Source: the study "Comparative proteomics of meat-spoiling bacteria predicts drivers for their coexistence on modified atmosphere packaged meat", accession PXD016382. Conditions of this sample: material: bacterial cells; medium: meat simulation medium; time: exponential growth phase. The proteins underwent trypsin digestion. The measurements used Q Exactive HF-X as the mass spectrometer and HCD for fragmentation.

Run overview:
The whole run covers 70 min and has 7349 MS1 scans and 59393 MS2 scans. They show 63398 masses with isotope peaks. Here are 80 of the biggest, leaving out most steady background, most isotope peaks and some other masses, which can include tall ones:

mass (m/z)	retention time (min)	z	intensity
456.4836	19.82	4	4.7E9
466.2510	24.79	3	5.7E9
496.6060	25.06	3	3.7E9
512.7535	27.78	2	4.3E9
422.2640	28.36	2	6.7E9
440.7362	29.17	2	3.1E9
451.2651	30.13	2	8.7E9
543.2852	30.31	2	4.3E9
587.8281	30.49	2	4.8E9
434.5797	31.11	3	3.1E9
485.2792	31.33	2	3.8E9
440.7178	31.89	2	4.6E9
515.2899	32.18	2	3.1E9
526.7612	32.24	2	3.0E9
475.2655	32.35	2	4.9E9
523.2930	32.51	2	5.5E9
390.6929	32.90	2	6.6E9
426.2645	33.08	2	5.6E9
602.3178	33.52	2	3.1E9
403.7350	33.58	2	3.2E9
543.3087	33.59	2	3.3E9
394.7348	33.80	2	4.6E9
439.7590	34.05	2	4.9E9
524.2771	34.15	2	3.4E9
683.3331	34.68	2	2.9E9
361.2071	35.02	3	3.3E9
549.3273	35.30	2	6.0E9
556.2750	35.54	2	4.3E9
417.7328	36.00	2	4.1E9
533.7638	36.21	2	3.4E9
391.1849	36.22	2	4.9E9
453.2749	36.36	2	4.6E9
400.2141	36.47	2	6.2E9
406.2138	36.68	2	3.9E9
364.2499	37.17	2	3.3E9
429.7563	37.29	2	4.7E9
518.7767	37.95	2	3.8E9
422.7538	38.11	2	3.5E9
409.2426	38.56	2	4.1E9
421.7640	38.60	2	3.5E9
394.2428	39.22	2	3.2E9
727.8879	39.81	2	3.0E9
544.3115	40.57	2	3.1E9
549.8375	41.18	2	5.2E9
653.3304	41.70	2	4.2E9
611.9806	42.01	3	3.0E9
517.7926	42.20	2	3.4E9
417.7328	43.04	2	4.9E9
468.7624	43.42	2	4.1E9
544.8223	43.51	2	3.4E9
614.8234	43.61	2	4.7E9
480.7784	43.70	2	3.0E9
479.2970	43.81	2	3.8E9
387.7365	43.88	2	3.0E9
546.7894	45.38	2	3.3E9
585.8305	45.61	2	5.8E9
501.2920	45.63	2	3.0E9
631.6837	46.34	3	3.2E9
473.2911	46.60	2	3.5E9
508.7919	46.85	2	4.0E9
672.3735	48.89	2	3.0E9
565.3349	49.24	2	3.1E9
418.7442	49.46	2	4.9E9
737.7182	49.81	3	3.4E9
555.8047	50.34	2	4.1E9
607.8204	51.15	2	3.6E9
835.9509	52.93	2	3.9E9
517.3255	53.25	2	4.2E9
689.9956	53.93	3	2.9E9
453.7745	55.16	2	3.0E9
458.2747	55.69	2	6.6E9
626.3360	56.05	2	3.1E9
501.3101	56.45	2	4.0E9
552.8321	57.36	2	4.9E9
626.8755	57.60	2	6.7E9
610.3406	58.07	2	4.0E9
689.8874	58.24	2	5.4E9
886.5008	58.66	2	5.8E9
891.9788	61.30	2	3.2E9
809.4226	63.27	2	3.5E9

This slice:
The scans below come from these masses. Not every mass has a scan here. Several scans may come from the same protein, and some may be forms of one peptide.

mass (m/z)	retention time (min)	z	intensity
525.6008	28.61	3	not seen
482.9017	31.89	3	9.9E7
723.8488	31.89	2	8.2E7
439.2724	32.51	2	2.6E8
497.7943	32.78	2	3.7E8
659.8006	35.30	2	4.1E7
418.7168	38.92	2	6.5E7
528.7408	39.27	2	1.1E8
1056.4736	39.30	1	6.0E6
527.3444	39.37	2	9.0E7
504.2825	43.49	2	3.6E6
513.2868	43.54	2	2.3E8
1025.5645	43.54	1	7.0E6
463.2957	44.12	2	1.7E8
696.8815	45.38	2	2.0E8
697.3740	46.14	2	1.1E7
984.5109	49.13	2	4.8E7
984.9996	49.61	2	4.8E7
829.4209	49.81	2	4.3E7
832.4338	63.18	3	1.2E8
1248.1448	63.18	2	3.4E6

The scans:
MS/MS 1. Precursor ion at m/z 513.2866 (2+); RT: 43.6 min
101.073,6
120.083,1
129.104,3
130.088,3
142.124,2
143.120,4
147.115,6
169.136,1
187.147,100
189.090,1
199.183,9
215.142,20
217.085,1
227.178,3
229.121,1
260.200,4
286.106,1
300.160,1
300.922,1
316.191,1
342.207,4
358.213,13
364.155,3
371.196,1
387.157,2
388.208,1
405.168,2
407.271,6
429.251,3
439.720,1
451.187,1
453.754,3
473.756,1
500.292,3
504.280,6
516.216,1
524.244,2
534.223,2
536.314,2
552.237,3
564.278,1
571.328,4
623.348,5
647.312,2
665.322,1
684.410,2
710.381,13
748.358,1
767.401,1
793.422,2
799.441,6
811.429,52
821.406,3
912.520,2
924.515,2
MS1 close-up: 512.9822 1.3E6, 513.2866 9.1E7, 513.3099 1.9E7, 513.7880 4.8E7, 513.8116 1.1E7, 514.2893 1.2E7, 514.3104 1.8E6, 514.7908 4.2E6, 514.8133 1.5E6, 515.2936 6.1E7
Fragment matches: a2 187.147, y7 811.429, b2 215.142, y6 710.381, y1 147.115, p-H2O++ 504.280, y3 407.271, y5 623.348, y2 260.200, y1-H2O 129.104, y1-NH3 130.088, int(SEF) 364.155, y8-H2O++ 453.754, y7-H2O 793.422, int(TSSE) 405.168, y4 536.314, y8 924.515, int(SSEF) 451.187, int(SE) 217.085, b3 316.191, int(TS) 189.090, Imm-F 120.083, b7-H2O 748.358
Suggested sequence: TLTSSEFLK - 0.99
Probably co-isolated: ILDLAAAPGGK (2+, m/z 513.31): b2 227.178, b3 342.207, y4 358.213, y5 429.251, y6 500.292, y7 571.328, y8 684.410, y9 799.441

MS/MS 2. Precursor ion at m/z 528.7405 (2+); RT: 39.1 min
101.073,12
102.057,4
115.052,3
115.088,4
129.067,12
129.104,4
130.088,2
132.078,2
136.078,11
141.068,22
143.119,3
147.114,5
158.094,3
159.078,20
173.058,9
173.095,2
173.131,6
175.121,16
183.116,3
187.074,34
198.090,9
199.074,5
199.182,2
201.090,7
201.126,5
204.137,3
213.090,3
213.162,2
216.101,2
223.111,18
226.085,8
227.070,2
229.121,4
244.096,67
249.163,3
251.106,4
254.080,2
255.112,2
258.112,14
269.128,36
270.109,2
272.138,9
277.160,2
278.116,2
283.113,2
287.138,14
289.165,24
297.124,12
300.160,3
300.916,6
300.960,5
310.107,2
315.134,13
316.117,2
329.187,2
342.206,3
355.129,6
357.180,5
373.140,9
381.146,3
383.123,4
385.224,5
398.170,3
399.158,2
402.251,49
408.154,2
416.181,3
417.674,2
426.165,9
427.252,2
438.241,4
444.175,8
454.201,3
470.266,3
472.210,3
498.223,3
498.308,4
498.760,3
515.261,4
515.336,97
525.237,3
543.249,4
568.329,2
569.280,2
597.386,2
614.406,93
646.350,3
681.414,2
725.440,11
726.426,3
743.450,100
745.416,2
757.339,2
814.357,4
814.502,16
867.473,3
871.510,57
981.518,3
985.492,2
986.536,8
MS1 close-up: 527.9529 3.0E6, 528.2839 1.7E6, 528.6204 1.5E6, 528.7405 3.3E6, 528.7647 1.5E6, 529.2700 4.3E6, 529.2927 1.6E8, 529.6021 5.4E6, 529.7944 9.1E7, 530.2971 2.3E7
Fragment matches: Imm-Q 101.073, b3-NH3 226.085, y1 147.114, y8 814.357, y4 438.241, y1-H2O 129.104, y2 204.137, b2 115.052, y1-NH3 130.088, y5 569.280, y7 757.339
Suggested sequence: GGQGGMMSFGK - 0.90

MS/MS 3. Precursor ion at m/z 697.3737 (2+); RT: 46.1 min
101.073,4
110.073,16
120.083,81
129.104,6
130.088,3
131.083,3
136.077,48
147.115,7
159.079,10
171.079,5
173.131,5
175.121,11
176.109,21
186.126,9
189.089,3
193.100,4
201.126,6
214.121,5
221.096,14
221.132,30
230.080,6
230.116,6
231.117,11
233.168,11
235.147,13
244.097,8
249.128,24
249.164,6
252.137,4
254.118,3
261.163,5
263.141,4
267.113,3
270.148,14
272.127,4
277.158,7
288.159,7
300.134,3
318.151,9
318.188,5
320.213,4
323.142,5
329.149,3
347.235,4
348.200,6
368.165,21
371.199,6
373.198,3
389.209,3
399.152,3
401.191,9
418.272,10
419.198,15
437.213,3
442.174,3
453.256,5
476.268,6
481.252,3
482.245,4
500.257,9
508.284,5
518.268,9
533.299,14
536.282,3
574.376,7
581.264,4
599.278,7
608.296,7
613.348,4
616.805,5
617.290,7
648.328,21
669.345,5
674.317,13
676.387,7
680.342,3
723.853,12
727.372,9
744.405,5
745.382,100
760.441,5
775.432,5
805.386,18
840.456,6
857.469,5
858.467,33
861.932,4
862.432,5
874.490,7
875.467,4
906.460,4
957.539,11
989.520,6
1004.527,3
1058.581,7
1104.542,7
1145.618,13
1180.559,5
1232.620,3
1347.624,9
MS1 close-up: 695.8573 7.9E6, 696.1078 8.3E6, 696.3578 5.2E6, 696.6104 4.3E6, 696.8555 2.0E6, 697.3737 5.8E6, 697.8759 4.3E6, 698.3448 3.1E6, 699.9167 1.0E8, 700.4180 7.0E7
Fragment matches: y7 745.382, Imm-F 120.083, y8 858.467, a2 221.132, b2 249.128, y6 648.328, b4-H2O 419.198, int(STV-H2O) 270.148, y5 533.299, y11 1145.618, y9 957.539, b2-H2O 231.117, y4 418.272, int(AS) 159.079, b3-H2O 318.151, b5-H2O 518.268, y7-H2O 727.372, y1 147.115, int(STV) 288.159, int(PN[+0.9840]DASL) 599.278, y10 1058.581, y1-H2O 129.104, int(TV) 201.126, y8-H2O 840.456, int(TV-CO) 173.131, a5 508.284, int(TS-H2O) 171.079, y3 347.235, y7++ 373.198, b5 536.282, int(AS-CO) 131.083, int(TS) 189.089, int(TSTV) 389.209, y1-NH3 130.088, b4 437.213
Suggested sequence: FTSTVLPN[+0.9840]DASLK - 0.99

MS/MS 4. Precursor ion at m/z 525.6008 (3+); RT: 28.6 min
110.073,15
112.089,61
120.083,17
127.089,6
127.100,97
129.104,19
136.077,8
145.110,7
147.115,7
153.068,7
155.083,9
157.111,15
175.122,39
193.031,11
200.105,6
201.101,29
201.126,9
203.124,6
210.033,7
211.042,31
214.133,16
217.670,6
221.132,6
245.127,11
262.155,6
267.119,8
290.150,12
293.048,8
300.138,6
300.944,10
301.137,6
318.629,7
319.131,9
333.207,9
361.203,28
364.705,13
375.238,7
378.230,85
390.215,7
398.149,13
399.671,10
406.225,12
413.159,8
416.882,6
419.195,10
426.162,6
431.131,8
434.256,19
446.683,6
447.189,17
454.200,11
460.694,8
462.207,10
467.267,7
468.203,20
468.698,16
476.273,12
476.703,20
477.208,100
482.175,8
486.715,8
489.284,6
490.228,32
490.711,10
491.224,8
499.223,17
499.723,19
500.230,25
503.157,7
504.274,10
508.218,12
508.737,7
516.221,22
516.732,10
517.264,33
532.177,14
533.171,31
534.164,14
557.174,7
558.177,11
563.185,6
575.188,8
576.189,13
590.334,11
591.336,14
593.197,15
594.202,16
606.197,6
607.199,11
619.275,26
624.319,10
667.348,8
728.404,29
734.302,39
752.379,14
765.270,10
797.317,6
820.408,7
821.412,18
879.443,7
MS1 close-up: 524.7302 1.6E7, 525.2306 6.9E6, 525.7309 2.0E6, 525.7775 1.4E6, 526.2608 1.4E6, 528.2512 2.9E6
Fragment matches: Imm-R-NH3 112.089, y1 175.122, y6 734.302, y4 490.228, b7 728.404, y5 619.275, b2++ 129.104, y1-H2O 157.111, b7++ 364.705, y2 290.150, y3 419.195, y5-H2O++ 301.137
Suggested sequence: KKVDAADIDEAEDR - 0.99

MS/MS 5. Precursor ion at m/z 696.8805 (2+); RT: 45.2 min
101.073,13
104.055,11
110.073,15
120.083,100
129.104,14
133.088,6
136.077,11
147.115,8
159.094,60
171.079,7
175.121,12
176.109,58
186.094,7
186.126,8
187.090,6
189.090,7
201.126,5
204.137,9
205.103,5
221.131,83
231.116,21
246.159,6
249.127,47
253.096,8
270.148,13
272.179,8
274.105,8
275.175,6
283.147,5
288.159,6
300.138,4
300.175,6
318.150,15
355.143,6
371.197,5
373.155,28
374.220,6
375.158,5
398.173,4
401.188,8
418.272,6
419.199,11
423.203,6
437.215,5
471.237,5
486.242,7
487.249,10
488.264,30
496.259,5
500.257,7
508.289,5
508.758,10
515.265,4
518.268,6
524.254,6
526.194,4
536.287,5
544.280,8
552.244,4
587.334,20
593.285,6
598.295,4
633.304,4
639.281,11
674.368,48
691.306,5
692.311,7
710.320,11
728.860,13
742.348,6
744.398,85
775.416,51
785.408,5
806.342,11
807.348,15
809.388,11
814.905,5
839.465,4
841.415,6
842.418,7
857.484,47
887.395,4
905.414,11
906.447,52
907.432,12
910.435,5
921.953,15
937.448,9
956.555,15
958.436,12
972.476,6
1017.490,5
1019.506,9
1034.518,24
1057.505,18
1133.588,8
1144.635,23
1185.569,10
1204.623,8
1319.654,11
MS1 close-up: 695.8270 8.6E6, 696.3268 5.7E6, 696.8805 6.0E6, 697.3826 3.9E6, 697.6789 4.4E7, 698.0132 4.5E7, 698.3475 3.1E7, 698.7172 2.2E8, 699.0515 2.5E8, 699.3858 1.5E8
Against scan 3, the neutral mass is about 0.99 Da lighter. Recurring here: scan 3's b2, y1 and y4. Moved by the same mass: scan 3's y7 to 744.398, y8 to 857.484, y9 to 956.555, y11 to 1144.635.
Fragment matches: Imm-F 120.083, y7 744.398, a2 221.131, b2 249.127, y8 857.484, y11 1144.635, b2-H2O 231.116, b3-H2O 318.150, y9 956.555, y1-H2O 129.104, int(STV-H2O) 270.148, b4-H2O 419.199, y1 147.115, int(DAS) 274.105, y4 418.272, b5-H2O 518.268, int(STV) 288.159, int(PNDASL) 598.295, y8-H2O 839.465, int(PNDA) 398.173
Suggested sequence: FTSTVLPNDASLK - 0.99

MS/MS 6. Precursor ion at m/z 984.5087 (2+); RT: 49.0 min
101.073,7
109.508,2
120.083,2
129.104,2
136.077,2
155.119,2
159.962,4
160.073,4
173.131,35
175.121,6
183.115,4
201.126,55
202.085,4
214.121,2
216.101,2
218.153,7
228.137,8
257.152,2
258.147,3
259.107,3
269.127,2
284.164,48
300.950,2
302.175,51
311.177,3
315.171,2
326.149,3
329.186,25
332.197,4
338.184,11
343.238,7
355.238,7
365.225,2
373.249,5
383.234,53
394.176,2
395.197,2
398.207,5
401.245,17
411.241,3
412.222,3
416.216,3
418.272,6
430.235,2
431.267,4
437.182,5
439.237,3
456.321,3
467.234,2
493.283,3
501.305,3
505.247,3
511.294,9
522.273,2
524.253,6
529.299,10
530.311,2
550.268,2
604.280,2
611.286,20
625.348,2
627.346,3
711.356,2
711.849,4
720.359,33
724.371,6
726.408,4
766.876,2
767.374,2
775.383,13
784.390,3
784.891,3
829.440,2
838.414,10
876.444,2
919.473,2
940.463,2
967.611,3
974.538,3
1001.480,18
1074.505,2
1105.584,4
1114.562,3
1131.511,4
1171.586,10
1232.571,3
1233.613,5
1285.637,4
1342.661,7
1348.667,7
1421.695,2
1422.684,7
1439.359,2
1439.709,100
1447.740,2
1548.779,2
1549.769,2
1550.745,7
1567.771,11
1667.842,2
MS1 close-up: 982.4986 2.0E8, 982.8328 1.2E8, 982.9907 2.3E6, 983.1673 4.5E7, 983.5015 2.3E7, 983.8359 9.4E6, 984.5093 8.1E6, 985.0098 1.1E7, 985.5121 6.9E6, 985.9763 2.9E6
Fragment matches: y13 1439.709, b2 201.126, b4-H2O 383.234, b3 302.175, b3-H2O 284.164, a2 173.131, y13++ 720.359, int(TVQ) 329.186, y5 611.286, y8 1001.480, b4 401.245, y14-H2O++ 775.383, y14 1567.771, y2 338.184, y10 1171.586, y7 838.414, b5-H2O 511.294, int(VQ) 228.137, y13-NH3 1422.684, Imm-Q 101.073, y14-NH3 1550.745, y12 1342.661, y4 524.253, y1 175.121, y6 724.371, a4 373.249, y13-NH3++ 711.849, y11 1285.637, b2-H2O 183.115, y14++ M+1 784.891, int(PGNGI) 439.237, int(TVQ-H2O) 311.177, y9 1114.562, y14++ 784.390, int(ISG) 258.147, int(PGNG) 326.149, y14-H2O 1549.769, y13-H2O++ 711.356, y13-H2O 1421.695, Imm-Y 136.077, int(PGN) 269.127, int(NIS) 315.171, y3 467.234
Suggested sequence: SITVQPGNGIYNISGEYR - 0.99
Probably co-isolated: NSGYTVDGAMSQQTVVNAK (2+, m/z 985.48): b2 202.085, y2 218.153, b3 259.107, y3 332.197, y4 431.267, y9 974.538, y10 1105.584, y13 1348.667, y14 1447.740, y15 1548.779

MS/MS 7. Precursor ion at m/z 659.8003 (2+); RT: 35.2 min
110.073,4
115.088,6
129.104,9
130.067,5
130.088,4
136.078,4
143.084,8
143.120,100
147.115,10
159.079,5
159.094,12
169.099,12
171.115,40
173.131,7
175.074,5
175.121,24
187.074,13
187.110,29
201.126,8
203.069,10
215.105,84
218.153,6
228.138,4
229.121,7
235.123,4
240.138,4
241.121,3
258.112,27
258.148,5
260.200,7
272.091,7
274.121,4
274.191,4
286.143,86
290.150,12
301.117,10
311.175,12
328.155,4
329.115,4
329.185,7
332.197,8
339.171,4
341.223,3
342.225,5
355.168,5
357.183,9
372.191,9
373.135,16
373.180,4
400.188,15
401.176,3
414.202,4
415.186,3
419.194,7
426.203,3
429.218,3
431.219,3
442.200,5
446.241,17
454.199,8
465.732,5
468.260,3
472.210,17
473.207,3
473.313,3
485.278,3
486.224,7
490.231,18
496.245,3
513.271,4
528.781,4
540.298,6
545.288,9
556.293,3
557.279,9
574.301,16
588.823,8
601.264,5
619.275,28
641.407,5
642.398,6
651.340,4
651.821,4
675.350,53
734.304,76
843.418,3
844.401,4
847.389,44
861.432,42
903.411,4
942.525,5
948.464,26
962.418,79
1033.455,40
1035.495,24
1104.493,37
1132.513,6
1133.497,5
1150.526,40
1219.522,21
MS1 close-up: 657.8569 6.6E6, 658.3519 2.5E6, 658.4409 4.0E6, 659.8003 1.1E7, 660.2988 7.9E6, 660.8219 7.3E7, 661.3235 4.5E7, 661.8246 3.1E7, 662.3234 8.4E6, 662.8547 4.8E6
Against scan 4, the neutral mass is about 256.19 Da lighter. Recurring here: scan 4's y1, y2, y3, y4, y5 and y6. Shifted by that mass: scan 4's b7 to 472.210 (b5 here).
Fragment matches: b3 286.143, b2 215.105, y8 962.418, y6 734.304, y7 847.389, y9 1033.455, y10 1104.493, a2 187.110, y5 619.275, int(DAA) 258.112, y1 175.121, y11 1219.522, y4 490.231, b5 472.210, int(DA) 187.074, y2 290.150, b4 357.183, b5-H2O 454.199, int(DI-CO) 201.126, int(AA) 143.084, y3 419.194, int(DI) 229.121, a4 329.185, int(AA-CO) 115.088, a3 258.148, int(DA-CO) 159.079, y5-H2O 601.264, b4-H2O 339.171, y4-NH3 473.207, int(ADID) 415.186
Suggested sequence: VDAADIDEAEDR - 0.99

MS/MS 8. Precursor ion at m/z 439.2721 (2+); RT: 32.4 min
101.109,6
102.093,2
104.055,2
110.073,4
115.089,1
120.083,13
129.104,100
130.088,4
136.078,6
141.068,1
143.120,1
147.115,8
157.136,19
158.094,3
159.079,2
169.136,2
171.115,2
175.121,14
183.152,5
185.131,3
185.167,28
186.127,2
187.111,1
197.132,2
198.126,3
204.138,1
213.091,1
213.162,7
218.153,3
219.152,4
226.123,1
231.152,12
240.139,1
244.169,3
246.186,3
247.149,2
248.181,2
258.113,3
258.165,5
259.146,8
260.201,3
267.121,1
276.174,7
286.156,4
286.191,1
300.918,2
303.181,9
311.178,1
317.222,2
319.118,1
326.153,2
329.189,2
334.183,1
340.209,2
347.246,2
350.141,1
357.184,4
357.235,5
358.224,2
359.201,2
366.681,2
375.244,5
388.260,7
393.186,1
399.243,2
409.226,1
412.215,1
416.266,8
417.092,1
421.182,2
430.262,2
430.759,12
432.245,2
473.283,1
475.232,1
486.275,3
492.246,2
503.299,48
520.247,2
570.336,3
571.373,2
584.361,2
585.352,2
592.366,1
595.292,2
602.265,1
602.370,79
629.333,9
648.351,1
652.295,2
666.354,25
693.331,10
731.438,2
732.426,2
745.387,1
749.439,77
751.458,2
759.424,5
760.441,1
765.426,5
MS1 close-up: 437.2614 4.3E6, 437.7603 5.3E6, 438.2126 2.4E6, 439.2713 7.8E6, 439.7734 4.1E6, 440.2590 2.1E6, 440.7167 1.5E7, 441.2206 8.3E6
Fragment matches: y6 602.370, y7 749.439, y5 503.299, y1 175.121, Imm-F 120.083, p-NH3++ 430.759, y3 303.181, b2-NH3 259.146, y4 416.266, b2 276.174, a1 101.109, b2-H2O 258.165, b3 375.244, b3-H2O 357.235, y3-NH3 286.156, int(FV-CO) 219.152, y1-NH3 158.094, y5-NH3 486.275, y4-NH3 399.243, p-H2O++ 430.262, int(LG) 171.115, a3 347.246, int(FV) 247.149, y6-H2O 584.361, int(SLGA) 329.189, a2 248.181, int(VS) 187.111, int(FVS) 334.183, int(LG-CO) 143.120
Suggested sequence: KFVSLGAR - 0.99

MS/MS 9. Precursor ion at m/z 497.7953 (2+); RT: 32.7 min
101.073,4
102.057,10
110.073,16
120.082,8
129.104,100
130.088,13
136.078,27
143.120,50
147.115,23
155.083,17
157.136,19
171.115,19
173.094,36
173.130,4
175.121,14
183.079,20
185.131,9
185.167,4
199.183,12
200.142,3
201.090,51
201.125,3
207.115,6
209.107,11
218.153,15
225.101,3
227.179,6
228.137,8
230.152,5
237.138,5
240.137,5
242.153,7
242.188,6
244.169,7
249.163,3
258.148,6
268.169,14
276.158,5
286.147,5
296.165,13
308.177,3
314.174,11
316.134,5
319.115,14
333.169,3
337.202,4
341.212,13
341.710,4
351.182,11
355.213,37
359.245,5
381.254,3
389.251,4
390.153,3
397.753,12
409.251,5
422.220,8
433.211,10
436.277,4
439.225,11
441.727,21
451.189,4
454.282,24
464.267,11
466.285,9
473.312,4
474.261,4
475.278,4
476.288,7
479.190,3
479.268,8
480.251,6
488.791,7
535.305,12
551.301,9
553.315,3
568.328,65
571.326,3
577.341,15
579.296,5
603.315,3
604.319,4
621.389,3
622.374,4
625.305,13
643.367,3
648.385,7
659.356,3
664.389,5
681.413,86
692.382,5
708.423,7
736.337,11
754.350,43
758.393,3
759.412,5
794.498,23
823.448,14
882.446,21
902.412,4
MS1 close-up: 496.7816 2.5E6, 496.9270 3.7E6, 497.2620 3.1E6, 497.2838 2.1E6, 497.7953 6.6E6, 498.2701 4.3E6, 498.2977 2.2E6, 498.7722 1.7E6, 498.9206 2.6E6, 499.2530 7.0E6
Fragment matches: y1-H2O 129.104, y6 681.413, y5 568.328, b2 201.090, y3 355.213, a2 173.094, y4 454.282, y7 794.498, y1 147.115, b2-H2O 183.079, Imm-H 110.073, y2 218.153, y1-NH3 130.088, y6++ 341.212, b3-H2O 296.165, y7++ 397.753, int(LNVH) 464.267, b3 314.174, int(NVH) 351.182, a1 102.057, y5-NH3 551.301, int(NVHA) 422.220, p-H2O++ 488.791, y6-NH3 664.389, b4-H2O 409.251, y3-H2O 337.202, int(VHA) 308.177, y2-H2O 200.142, y2-NH3 201.125
Suggested sequence: EAILNVHAK - 0.99
Probably co-isolated: IKEWYEK (2+, m/z 498.27): b2 242.188, y2 276.158, y3 439.225, y4 625.305, y5 754.350, y6 882.446

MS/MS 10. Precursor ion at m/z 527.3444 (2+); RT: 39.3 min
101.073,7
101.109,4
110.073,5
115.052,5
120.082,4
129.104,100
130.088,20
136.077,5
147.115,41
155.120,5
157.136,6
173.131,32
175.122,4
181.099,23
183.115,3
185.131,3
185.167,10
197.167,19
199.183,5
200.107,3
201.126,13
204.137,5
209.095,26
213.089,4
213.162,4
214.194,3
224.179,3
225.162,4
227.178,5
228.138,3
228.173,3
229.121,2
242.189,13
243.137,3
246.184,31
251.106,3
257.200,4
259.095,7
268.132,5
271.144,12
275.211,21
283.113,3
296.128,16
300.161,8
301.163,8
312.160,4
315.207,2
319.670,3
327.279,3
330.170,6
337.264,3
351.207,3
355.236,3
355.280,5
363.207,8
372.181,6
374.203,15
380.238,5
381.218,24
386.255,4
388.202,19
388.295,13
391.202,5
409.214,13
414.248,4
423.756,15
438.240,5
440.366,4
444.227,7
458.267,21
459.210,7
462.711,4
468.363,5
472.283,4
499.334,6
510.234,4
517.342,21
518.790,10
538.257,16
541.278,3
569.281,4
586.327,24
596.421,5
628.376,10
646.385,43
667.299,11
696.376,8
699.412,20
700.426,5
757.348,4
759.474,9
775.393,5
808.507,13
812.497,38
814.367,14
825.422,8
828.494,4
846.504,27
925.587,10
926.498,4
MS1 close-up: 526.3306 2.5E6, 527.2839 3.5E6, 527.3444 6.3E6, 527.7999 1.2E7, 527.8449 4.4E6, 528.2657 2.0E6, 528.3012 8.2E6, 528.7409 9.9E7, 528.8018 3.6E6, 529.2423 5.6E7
Fragment matches: y1-H2O 129.104, y1 147.115, y8 812.497, y2 246.184, y6 586.327, y4 458.267, y1-NH3 130.088, y7 699.412, b8 808.507, b2 242.189, y9 925.587, b4 468.363, b6 596.421, int(PDV) 312.160, a1 101.109, b2-NH3 225.162, a4 440.366, y2-H2O 228.173, b2-H2O 224.179, a3 327.279, int(LIGA) 355.236, b3-H2O 337.264, a2 214.194
Suggested sequence: KILIGAPDVK - 0.99

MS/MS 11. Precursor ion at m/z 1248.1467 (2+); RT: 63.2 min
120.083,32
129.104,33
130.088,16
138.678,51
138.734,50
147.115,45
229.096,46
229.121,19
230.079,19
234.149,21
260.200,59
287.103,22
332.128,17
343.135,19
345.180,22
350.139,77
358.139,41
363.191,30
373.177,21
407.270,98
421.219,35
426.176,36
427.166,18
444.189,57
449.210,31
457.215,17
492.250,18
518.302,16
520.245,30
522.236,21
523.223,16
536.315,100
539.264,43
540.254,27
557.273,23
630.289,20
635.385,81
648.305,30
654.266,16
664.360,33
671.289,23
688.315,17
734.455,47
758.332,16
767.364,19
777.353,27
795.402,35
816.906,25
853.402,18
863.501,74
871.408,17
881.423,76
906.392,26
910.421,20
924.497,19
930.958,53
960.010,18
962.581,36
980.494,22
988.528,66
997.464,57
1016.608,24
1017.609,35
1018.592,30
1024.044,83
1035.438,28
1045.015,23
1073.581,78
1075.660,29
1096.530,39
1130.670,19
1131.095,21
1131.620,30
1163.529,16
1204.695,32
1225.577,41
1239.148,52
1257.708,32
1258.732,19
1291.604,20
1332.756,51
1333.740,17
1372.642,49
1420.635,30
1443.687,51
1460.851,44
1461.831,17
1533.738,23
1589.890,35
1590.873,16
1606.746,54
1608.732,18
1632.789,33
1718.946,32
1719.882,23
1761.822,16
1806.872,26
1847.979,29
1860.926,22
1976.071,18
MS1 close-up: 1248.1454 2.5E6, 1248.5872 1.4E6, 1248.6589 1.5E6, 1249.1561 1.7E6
Fragment matches: y4 536.315, y3 407.270, y18++ 1024.044, y5 635.385, y19++ 1073.581, b3 350.139, b16++ 881.423, y7 863.501, y17++ 988.528, y2 260.200, b17++ 930.958, p-H2O++ 1239.148, y11 1332.756, y6 734.455, y1 147.115, y12 1460.851, y8 962.581, y13 1589.890, y1-H2O 129.104, b15 1632.789, y14 1718.946, Imm-F 120.083, y10 1204.695, b4 449.210, b7 648.305, b5 520.245, b13 1420.635, y9 1075.660, y15 1847.979, b10 1035.438, b8 777.353, b9 906.392, b15++ 816.906, b14 1533.738, b19++ 1045.015, b18++ 980.494, b17 1860.926, int(SDVA) 373.177, y20++ 1131.095, b12 1291.604, b7-H2O 630.289, y15++ 924.497, b14++ 767.364, int(VE) 229.121, y17 1976.071, a5 492.250, y16++ 960.010, b3-H2O 332.128, b16 1761.822, y4-H2O 518.302, b11 1163.529, y1-NH3 130.088
Suggested sequence: FSDVAGAEEEKQELVEVVEFLK - 0.99

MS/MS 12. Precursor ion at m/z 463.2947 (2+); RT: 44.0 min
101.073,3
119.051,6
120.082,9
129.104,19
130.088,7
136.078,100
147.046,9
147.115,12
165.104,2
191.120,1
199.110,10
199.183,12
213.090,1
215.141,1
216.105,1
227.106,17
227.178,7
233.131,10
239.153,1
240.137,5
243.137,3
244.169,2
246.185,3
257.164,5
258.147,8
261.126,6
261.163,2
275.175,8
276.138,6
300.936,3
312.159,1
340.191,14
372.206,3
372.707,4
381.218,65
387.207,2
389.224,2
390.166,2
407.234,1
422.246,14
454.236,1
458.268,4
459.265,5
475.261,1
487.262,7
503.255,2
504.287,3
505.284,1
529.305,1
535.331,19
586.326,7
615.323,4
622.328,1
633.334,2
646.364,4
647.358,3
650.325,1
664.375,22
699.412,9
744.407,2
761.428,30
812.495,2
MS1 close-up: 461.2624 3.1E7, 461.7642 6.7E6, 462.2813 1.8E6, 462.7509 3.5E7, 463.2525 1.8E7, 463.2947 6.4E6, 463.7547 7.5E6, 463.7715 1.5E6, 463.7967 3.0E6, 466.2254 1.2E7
Relative to scan 10, this peptide measures about 128.10 Da lighter. Shared peaks include scan 10's y1, y2, y4, y6, y7 and y8.
Fragment matches: y1-H2O 129.104, a2 199.183, y1 147.115, y7 699.412, y1-NH3 130.088, b2 227.178, y6 586.326, y4 458.268, y2 246.185, y8 812.495, y5 529.305
Suggested sequence: ILIGAPDVK - 0.90
Probably co-isolated: YPELFQK (2+, m/z 462.75): b2 261.126, y2 275.175, y3 422.246, b4 503.255, y4 535.331, b5 650.325, y5 664.375, y6 761.428

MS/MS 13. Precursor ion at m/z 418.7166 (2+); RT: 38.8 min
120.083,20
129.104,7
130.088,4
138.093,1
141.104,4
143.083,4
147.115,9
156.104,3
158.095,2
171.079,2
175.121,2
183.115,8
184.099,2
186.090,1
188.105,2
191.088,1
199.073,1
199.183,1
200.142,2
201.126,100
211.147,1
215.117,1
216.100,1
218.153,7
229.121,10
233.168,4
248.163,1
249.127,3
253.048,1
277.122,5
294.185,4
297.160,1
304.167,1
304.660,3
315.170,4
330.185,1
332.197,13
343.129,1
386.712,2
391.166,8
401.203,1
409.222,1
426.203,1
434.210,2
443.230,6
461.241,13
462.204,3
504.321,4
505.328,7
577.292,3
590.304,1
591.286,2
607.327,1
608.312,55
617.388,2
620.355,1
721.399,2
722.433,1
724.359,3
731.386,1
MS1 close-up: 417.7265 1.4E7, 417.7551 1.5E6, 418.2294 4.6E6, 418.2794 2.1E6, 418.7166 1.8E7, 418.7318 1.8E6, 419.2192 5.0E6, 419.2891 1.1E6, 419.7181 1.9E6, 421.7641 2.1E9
Fragment matches: a2 201.126, y5 608.312, Imm-F 120.083, y4 461.241, y3 332.197, b2 229.121, y1 147.115, int(FEN) 391.166, y1-H2O 129.104, y2 218.153, y4-H2O 443.230, int(FE) 277.122, y3-NH3 315.170, y1-NH3 130.088, int(FENA) 462.204, int(FE-CO) 249.127, y5++ 304.660, y6 721.399, y5-NH3 591.286, int(NA-CO) 158.095, y2-H2O 200.142, int(NA) 186.090, y5-H2O 590.304
Suggested sequence: DLFENAK - 0.99

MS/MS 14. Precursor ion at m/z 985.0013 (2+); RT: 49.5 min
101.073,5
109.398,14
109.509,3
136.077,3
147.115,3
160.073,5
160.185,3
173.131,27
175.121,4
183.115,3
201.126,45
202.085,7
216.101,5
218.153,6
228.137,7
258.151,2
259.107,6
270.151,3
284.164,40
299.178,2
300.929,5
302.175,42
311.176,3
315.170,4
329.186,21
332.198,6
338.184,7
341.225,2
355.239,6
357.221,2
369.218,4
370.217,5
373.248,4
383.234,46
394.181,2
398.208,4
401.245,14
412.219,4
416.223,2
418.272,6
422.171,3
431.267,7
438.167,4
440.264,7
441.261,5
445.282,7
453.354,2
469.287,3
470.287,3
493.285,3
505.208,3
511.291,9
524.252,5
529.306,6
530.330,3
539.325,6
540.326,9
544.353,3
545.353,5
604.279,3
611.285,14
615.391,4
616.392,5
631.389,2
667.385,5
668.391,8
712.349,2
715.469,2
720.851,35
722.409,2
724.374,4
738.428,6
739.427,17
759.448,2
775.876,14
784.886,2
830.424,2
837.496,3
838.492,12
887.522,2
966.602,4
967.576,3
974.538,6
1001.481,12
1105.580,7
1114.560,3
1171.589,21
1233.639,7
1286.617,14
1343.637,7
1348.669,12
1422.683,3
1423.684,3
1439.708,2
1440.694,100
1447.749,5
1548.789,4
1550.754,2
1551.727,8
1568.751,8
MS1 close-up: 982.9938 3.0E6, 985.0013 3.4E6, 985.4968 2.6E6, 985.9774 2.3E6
Compared with scan 6, this peptide measures about 0.99 Da heavier. The peaks in common include scan 6's y1, y2, y4, y5, y6, y8, y9 and y10. Moved by the same mass, divided by the ion's charge: scan 6's y11 to 1286.617, y12 to 1343.637, y13 to 1440.694, y13++ to 720.851, y14 to 1568.751.
Fragment matches: y13 1440.694, b4-H2O 383.234, b2 201.126, b3 302.175, b3-H2O 284.164, y13++ 720.851, a2 173.131, int(TVQ) 329.186, y10 1171.589, y11 1286.617, y5 611.285, y14-H2O++ 775.876, b4 401.245, y8 1001.481, b5-H2O 511.291, y14 1568.751, y14-NH3 1551.727, y12 1343.637, y2 338.184, int(VQ) 228.137, b5 529.306, Imm-Q 101.073, y4 524.252, y6 724.374, int(NIS) 315.170, a4 373.248, y1 175.121, y9 1114.560, Imm-Y 136.077, y13-H2O M+1 1423.684, b2-H2O 183.115, y13-H2O 1422.683, int(TVQ-H2O) 311.176, y14-H2O 1550.754, y14++ 784.886
Suggested sequence: SITVQPGN[+0.9840]GIYNISGEYR - 0.99

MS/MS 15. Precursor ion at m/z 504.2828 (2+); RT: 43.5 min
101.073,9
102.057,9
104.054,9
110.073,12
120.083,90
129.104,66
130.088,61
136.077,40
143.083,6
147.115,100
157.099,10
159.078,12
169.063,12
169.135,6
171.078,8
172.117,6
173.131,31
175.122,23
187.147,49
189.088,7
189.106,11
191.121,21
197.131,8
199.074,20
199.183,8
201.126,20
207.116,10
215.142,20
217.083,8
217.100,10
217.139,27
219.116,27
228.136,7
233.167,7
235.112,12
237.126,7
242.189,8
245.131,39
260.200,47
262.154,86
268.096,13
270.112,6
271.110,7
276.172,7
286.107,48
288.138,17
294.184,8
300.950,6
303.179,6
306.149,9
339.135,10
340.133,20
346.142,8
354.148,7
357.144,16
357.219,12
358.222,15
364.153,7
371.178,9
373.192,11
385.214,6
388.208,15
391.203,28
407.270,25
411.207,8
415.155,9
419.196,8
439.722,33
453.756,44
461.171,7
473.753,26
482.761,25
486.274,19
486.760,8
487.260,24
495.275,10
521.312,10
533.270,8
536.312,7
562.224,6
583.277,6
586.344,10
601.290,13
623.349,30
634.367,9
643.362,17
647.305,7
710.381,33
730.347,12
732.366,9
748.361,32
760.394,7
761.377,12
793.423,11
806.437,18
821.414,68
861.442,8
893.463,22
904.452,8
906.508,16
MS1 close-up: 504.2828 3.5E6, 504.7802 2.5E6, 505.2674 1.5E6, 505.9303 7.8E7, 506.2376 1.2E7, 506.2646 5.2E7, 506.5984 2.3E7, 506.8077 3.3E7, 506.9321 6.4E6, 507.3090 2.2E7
Against scan 1, the neutral mass is about 18.01 Da lighter. Shared peaks include scan 1's b2, y1, y2, y3, y4, y5 and y6. Shifted by that mass: scan 1's y7 to 793.423, y8 to 906.508.
Fragment matches: y1 147.115, Imm-F 120.083, y1-H2O 129.104, y1-NH3 130.088, a2 187.147, y2 260.200, y8++ 453.756, y6 710.381, b7 748.361, y5 623.349, y3 407.270, b2 215.142, y8 906.508, y7-H2O++ 388.208, b6 601.290, b7-H2O 730.347, a4 357.219, y7 793.423, p-H2O++ 495.275, Imm-E 102.057, y2-H2O 242.189, b2-H2O 197.131, b8 861.442, int(SEF-H2O) 346.142, int(SEF) 364.153, y4 536.312, b6-H2O 583.277, b4 385.214
Suggested sequence: TLT[-18.0106]SSEFLK - 0.85

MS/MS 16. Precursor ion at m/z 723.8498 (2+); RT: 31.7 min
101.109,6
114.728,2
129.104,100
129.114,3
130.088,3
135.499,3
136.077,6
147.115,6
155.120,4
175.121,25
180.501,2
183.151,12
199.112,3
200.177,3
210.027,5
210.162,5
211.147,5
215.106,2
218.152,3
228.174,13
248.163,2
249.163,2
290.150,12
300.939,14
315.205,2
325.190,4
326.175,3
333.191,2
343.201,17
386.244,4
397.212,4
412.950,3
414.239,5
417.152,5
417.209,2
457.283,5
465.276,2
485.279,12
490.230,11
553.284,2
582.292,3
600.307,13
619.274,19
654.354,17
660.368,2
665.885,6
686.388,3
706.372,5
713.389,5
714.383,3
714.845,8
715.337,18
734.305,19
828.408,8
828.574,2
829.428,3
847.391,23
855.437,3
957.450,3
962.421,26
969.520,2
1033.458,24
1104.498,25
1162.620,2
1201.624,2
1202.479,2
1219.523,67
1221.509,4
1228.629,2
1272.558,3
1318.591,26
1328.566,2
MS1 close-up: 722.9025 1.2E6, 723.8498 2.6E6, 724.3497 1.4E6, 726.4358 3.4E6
Compared with scan 4, this peptide measures about 128.10 Da lighter. Shared peaks include scan 4's y1, y2, y4, y5 and y6. Moved by the same mass: that scan's b7 to 600.307 (b6 here).
Fragment matches: y11 1219.523, y12 1318.591, y8 962.421, y1 175.121, y10 1104.498, y9 1033.458, y7 847.391, y5 619.274, y6 734.305, p-NH3++ 715.337, b3 343.201, b6 600.307, b2 228.174, b5 485.279, y2 290.150, y4 490.230, p-H2O++ 714.845, a1 101.109, b2-NH3 211.147, b2-H2O 210.162, b7 713.389, b4 414.239, a5 457.283, a4 386.244, b3-H2O 325.190, b4-NH3 397.212, a2 200.177, b6-H2O 582.292, Imm-R 129.114, b3-NH3 326.175, a3 315.205, int(VD) 215.106
Suggested sequence: KVDAADIDEAEDR - 0.99

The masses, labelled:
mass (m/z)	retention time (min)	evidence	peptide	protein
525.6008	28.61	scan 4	KKVDAADIDEAEDR	ftsH
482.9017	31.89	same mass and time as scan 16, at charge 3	KVDAADIDEAEDR	ftsH
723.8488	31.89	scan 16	KVDAADIDEAEDR	ftsH
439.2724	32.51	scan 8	KFVSLGAR	ftsH
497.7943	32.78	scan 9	EAILNVHAK	ftsH
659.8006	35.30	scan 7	VDAADIDEAEDR	ftsH
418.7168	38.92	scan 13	DLFENAK	ftsH
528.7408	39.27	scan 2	GGQGGMMSFGK	ftsH
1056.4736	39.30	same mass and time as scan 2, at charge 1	GGQGGMMSFGK	ftsH
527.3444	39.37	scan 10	KILIGAPDVK	ftsH
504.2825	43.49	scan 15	TLT[-18.0106]SSEFLK	ftsH
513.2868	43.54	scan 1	TLTSSEFLK	ftsH
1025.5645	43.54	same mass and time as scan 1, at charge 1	TLTSSEFLK	ftsH
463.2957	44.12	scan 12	ILIGAPDVK	ftsH
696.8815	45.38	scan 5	FTSTVLPNDASLK	ftsH
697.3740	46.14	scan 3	FTSTVLPN[+0.9840]DASLK	ftsH
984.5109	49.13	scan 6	SITVQPGNGIYNISGEYR	ftsH
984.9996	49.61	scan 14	SITVQPGN[+0.9840]GIYNISGEYR	ftsH
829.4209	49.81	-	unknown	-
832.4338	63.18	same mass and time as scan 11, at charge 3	FSDVAGAEEEKQELVEVVEFLK	ftsH
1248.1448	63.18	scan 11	FSDVAGAEEEKQELVEVVEFLK	ftsH

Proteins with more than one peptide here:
- Scans 1, 2, 3, 4, 5, 6, 7, 8, 9, 10, 11, 12, 13, 14, 15 and 16: 13 peptides of ATP-dependent zinc metalloprotease FtsH (ftsH, A0A9Q3SWY9). These scans cover residues 40-48, 57-74, 97-109, 161-171, 186-207, 211-218, 270-276, 351-360, 363-371 and 413-426 of its 695 residues.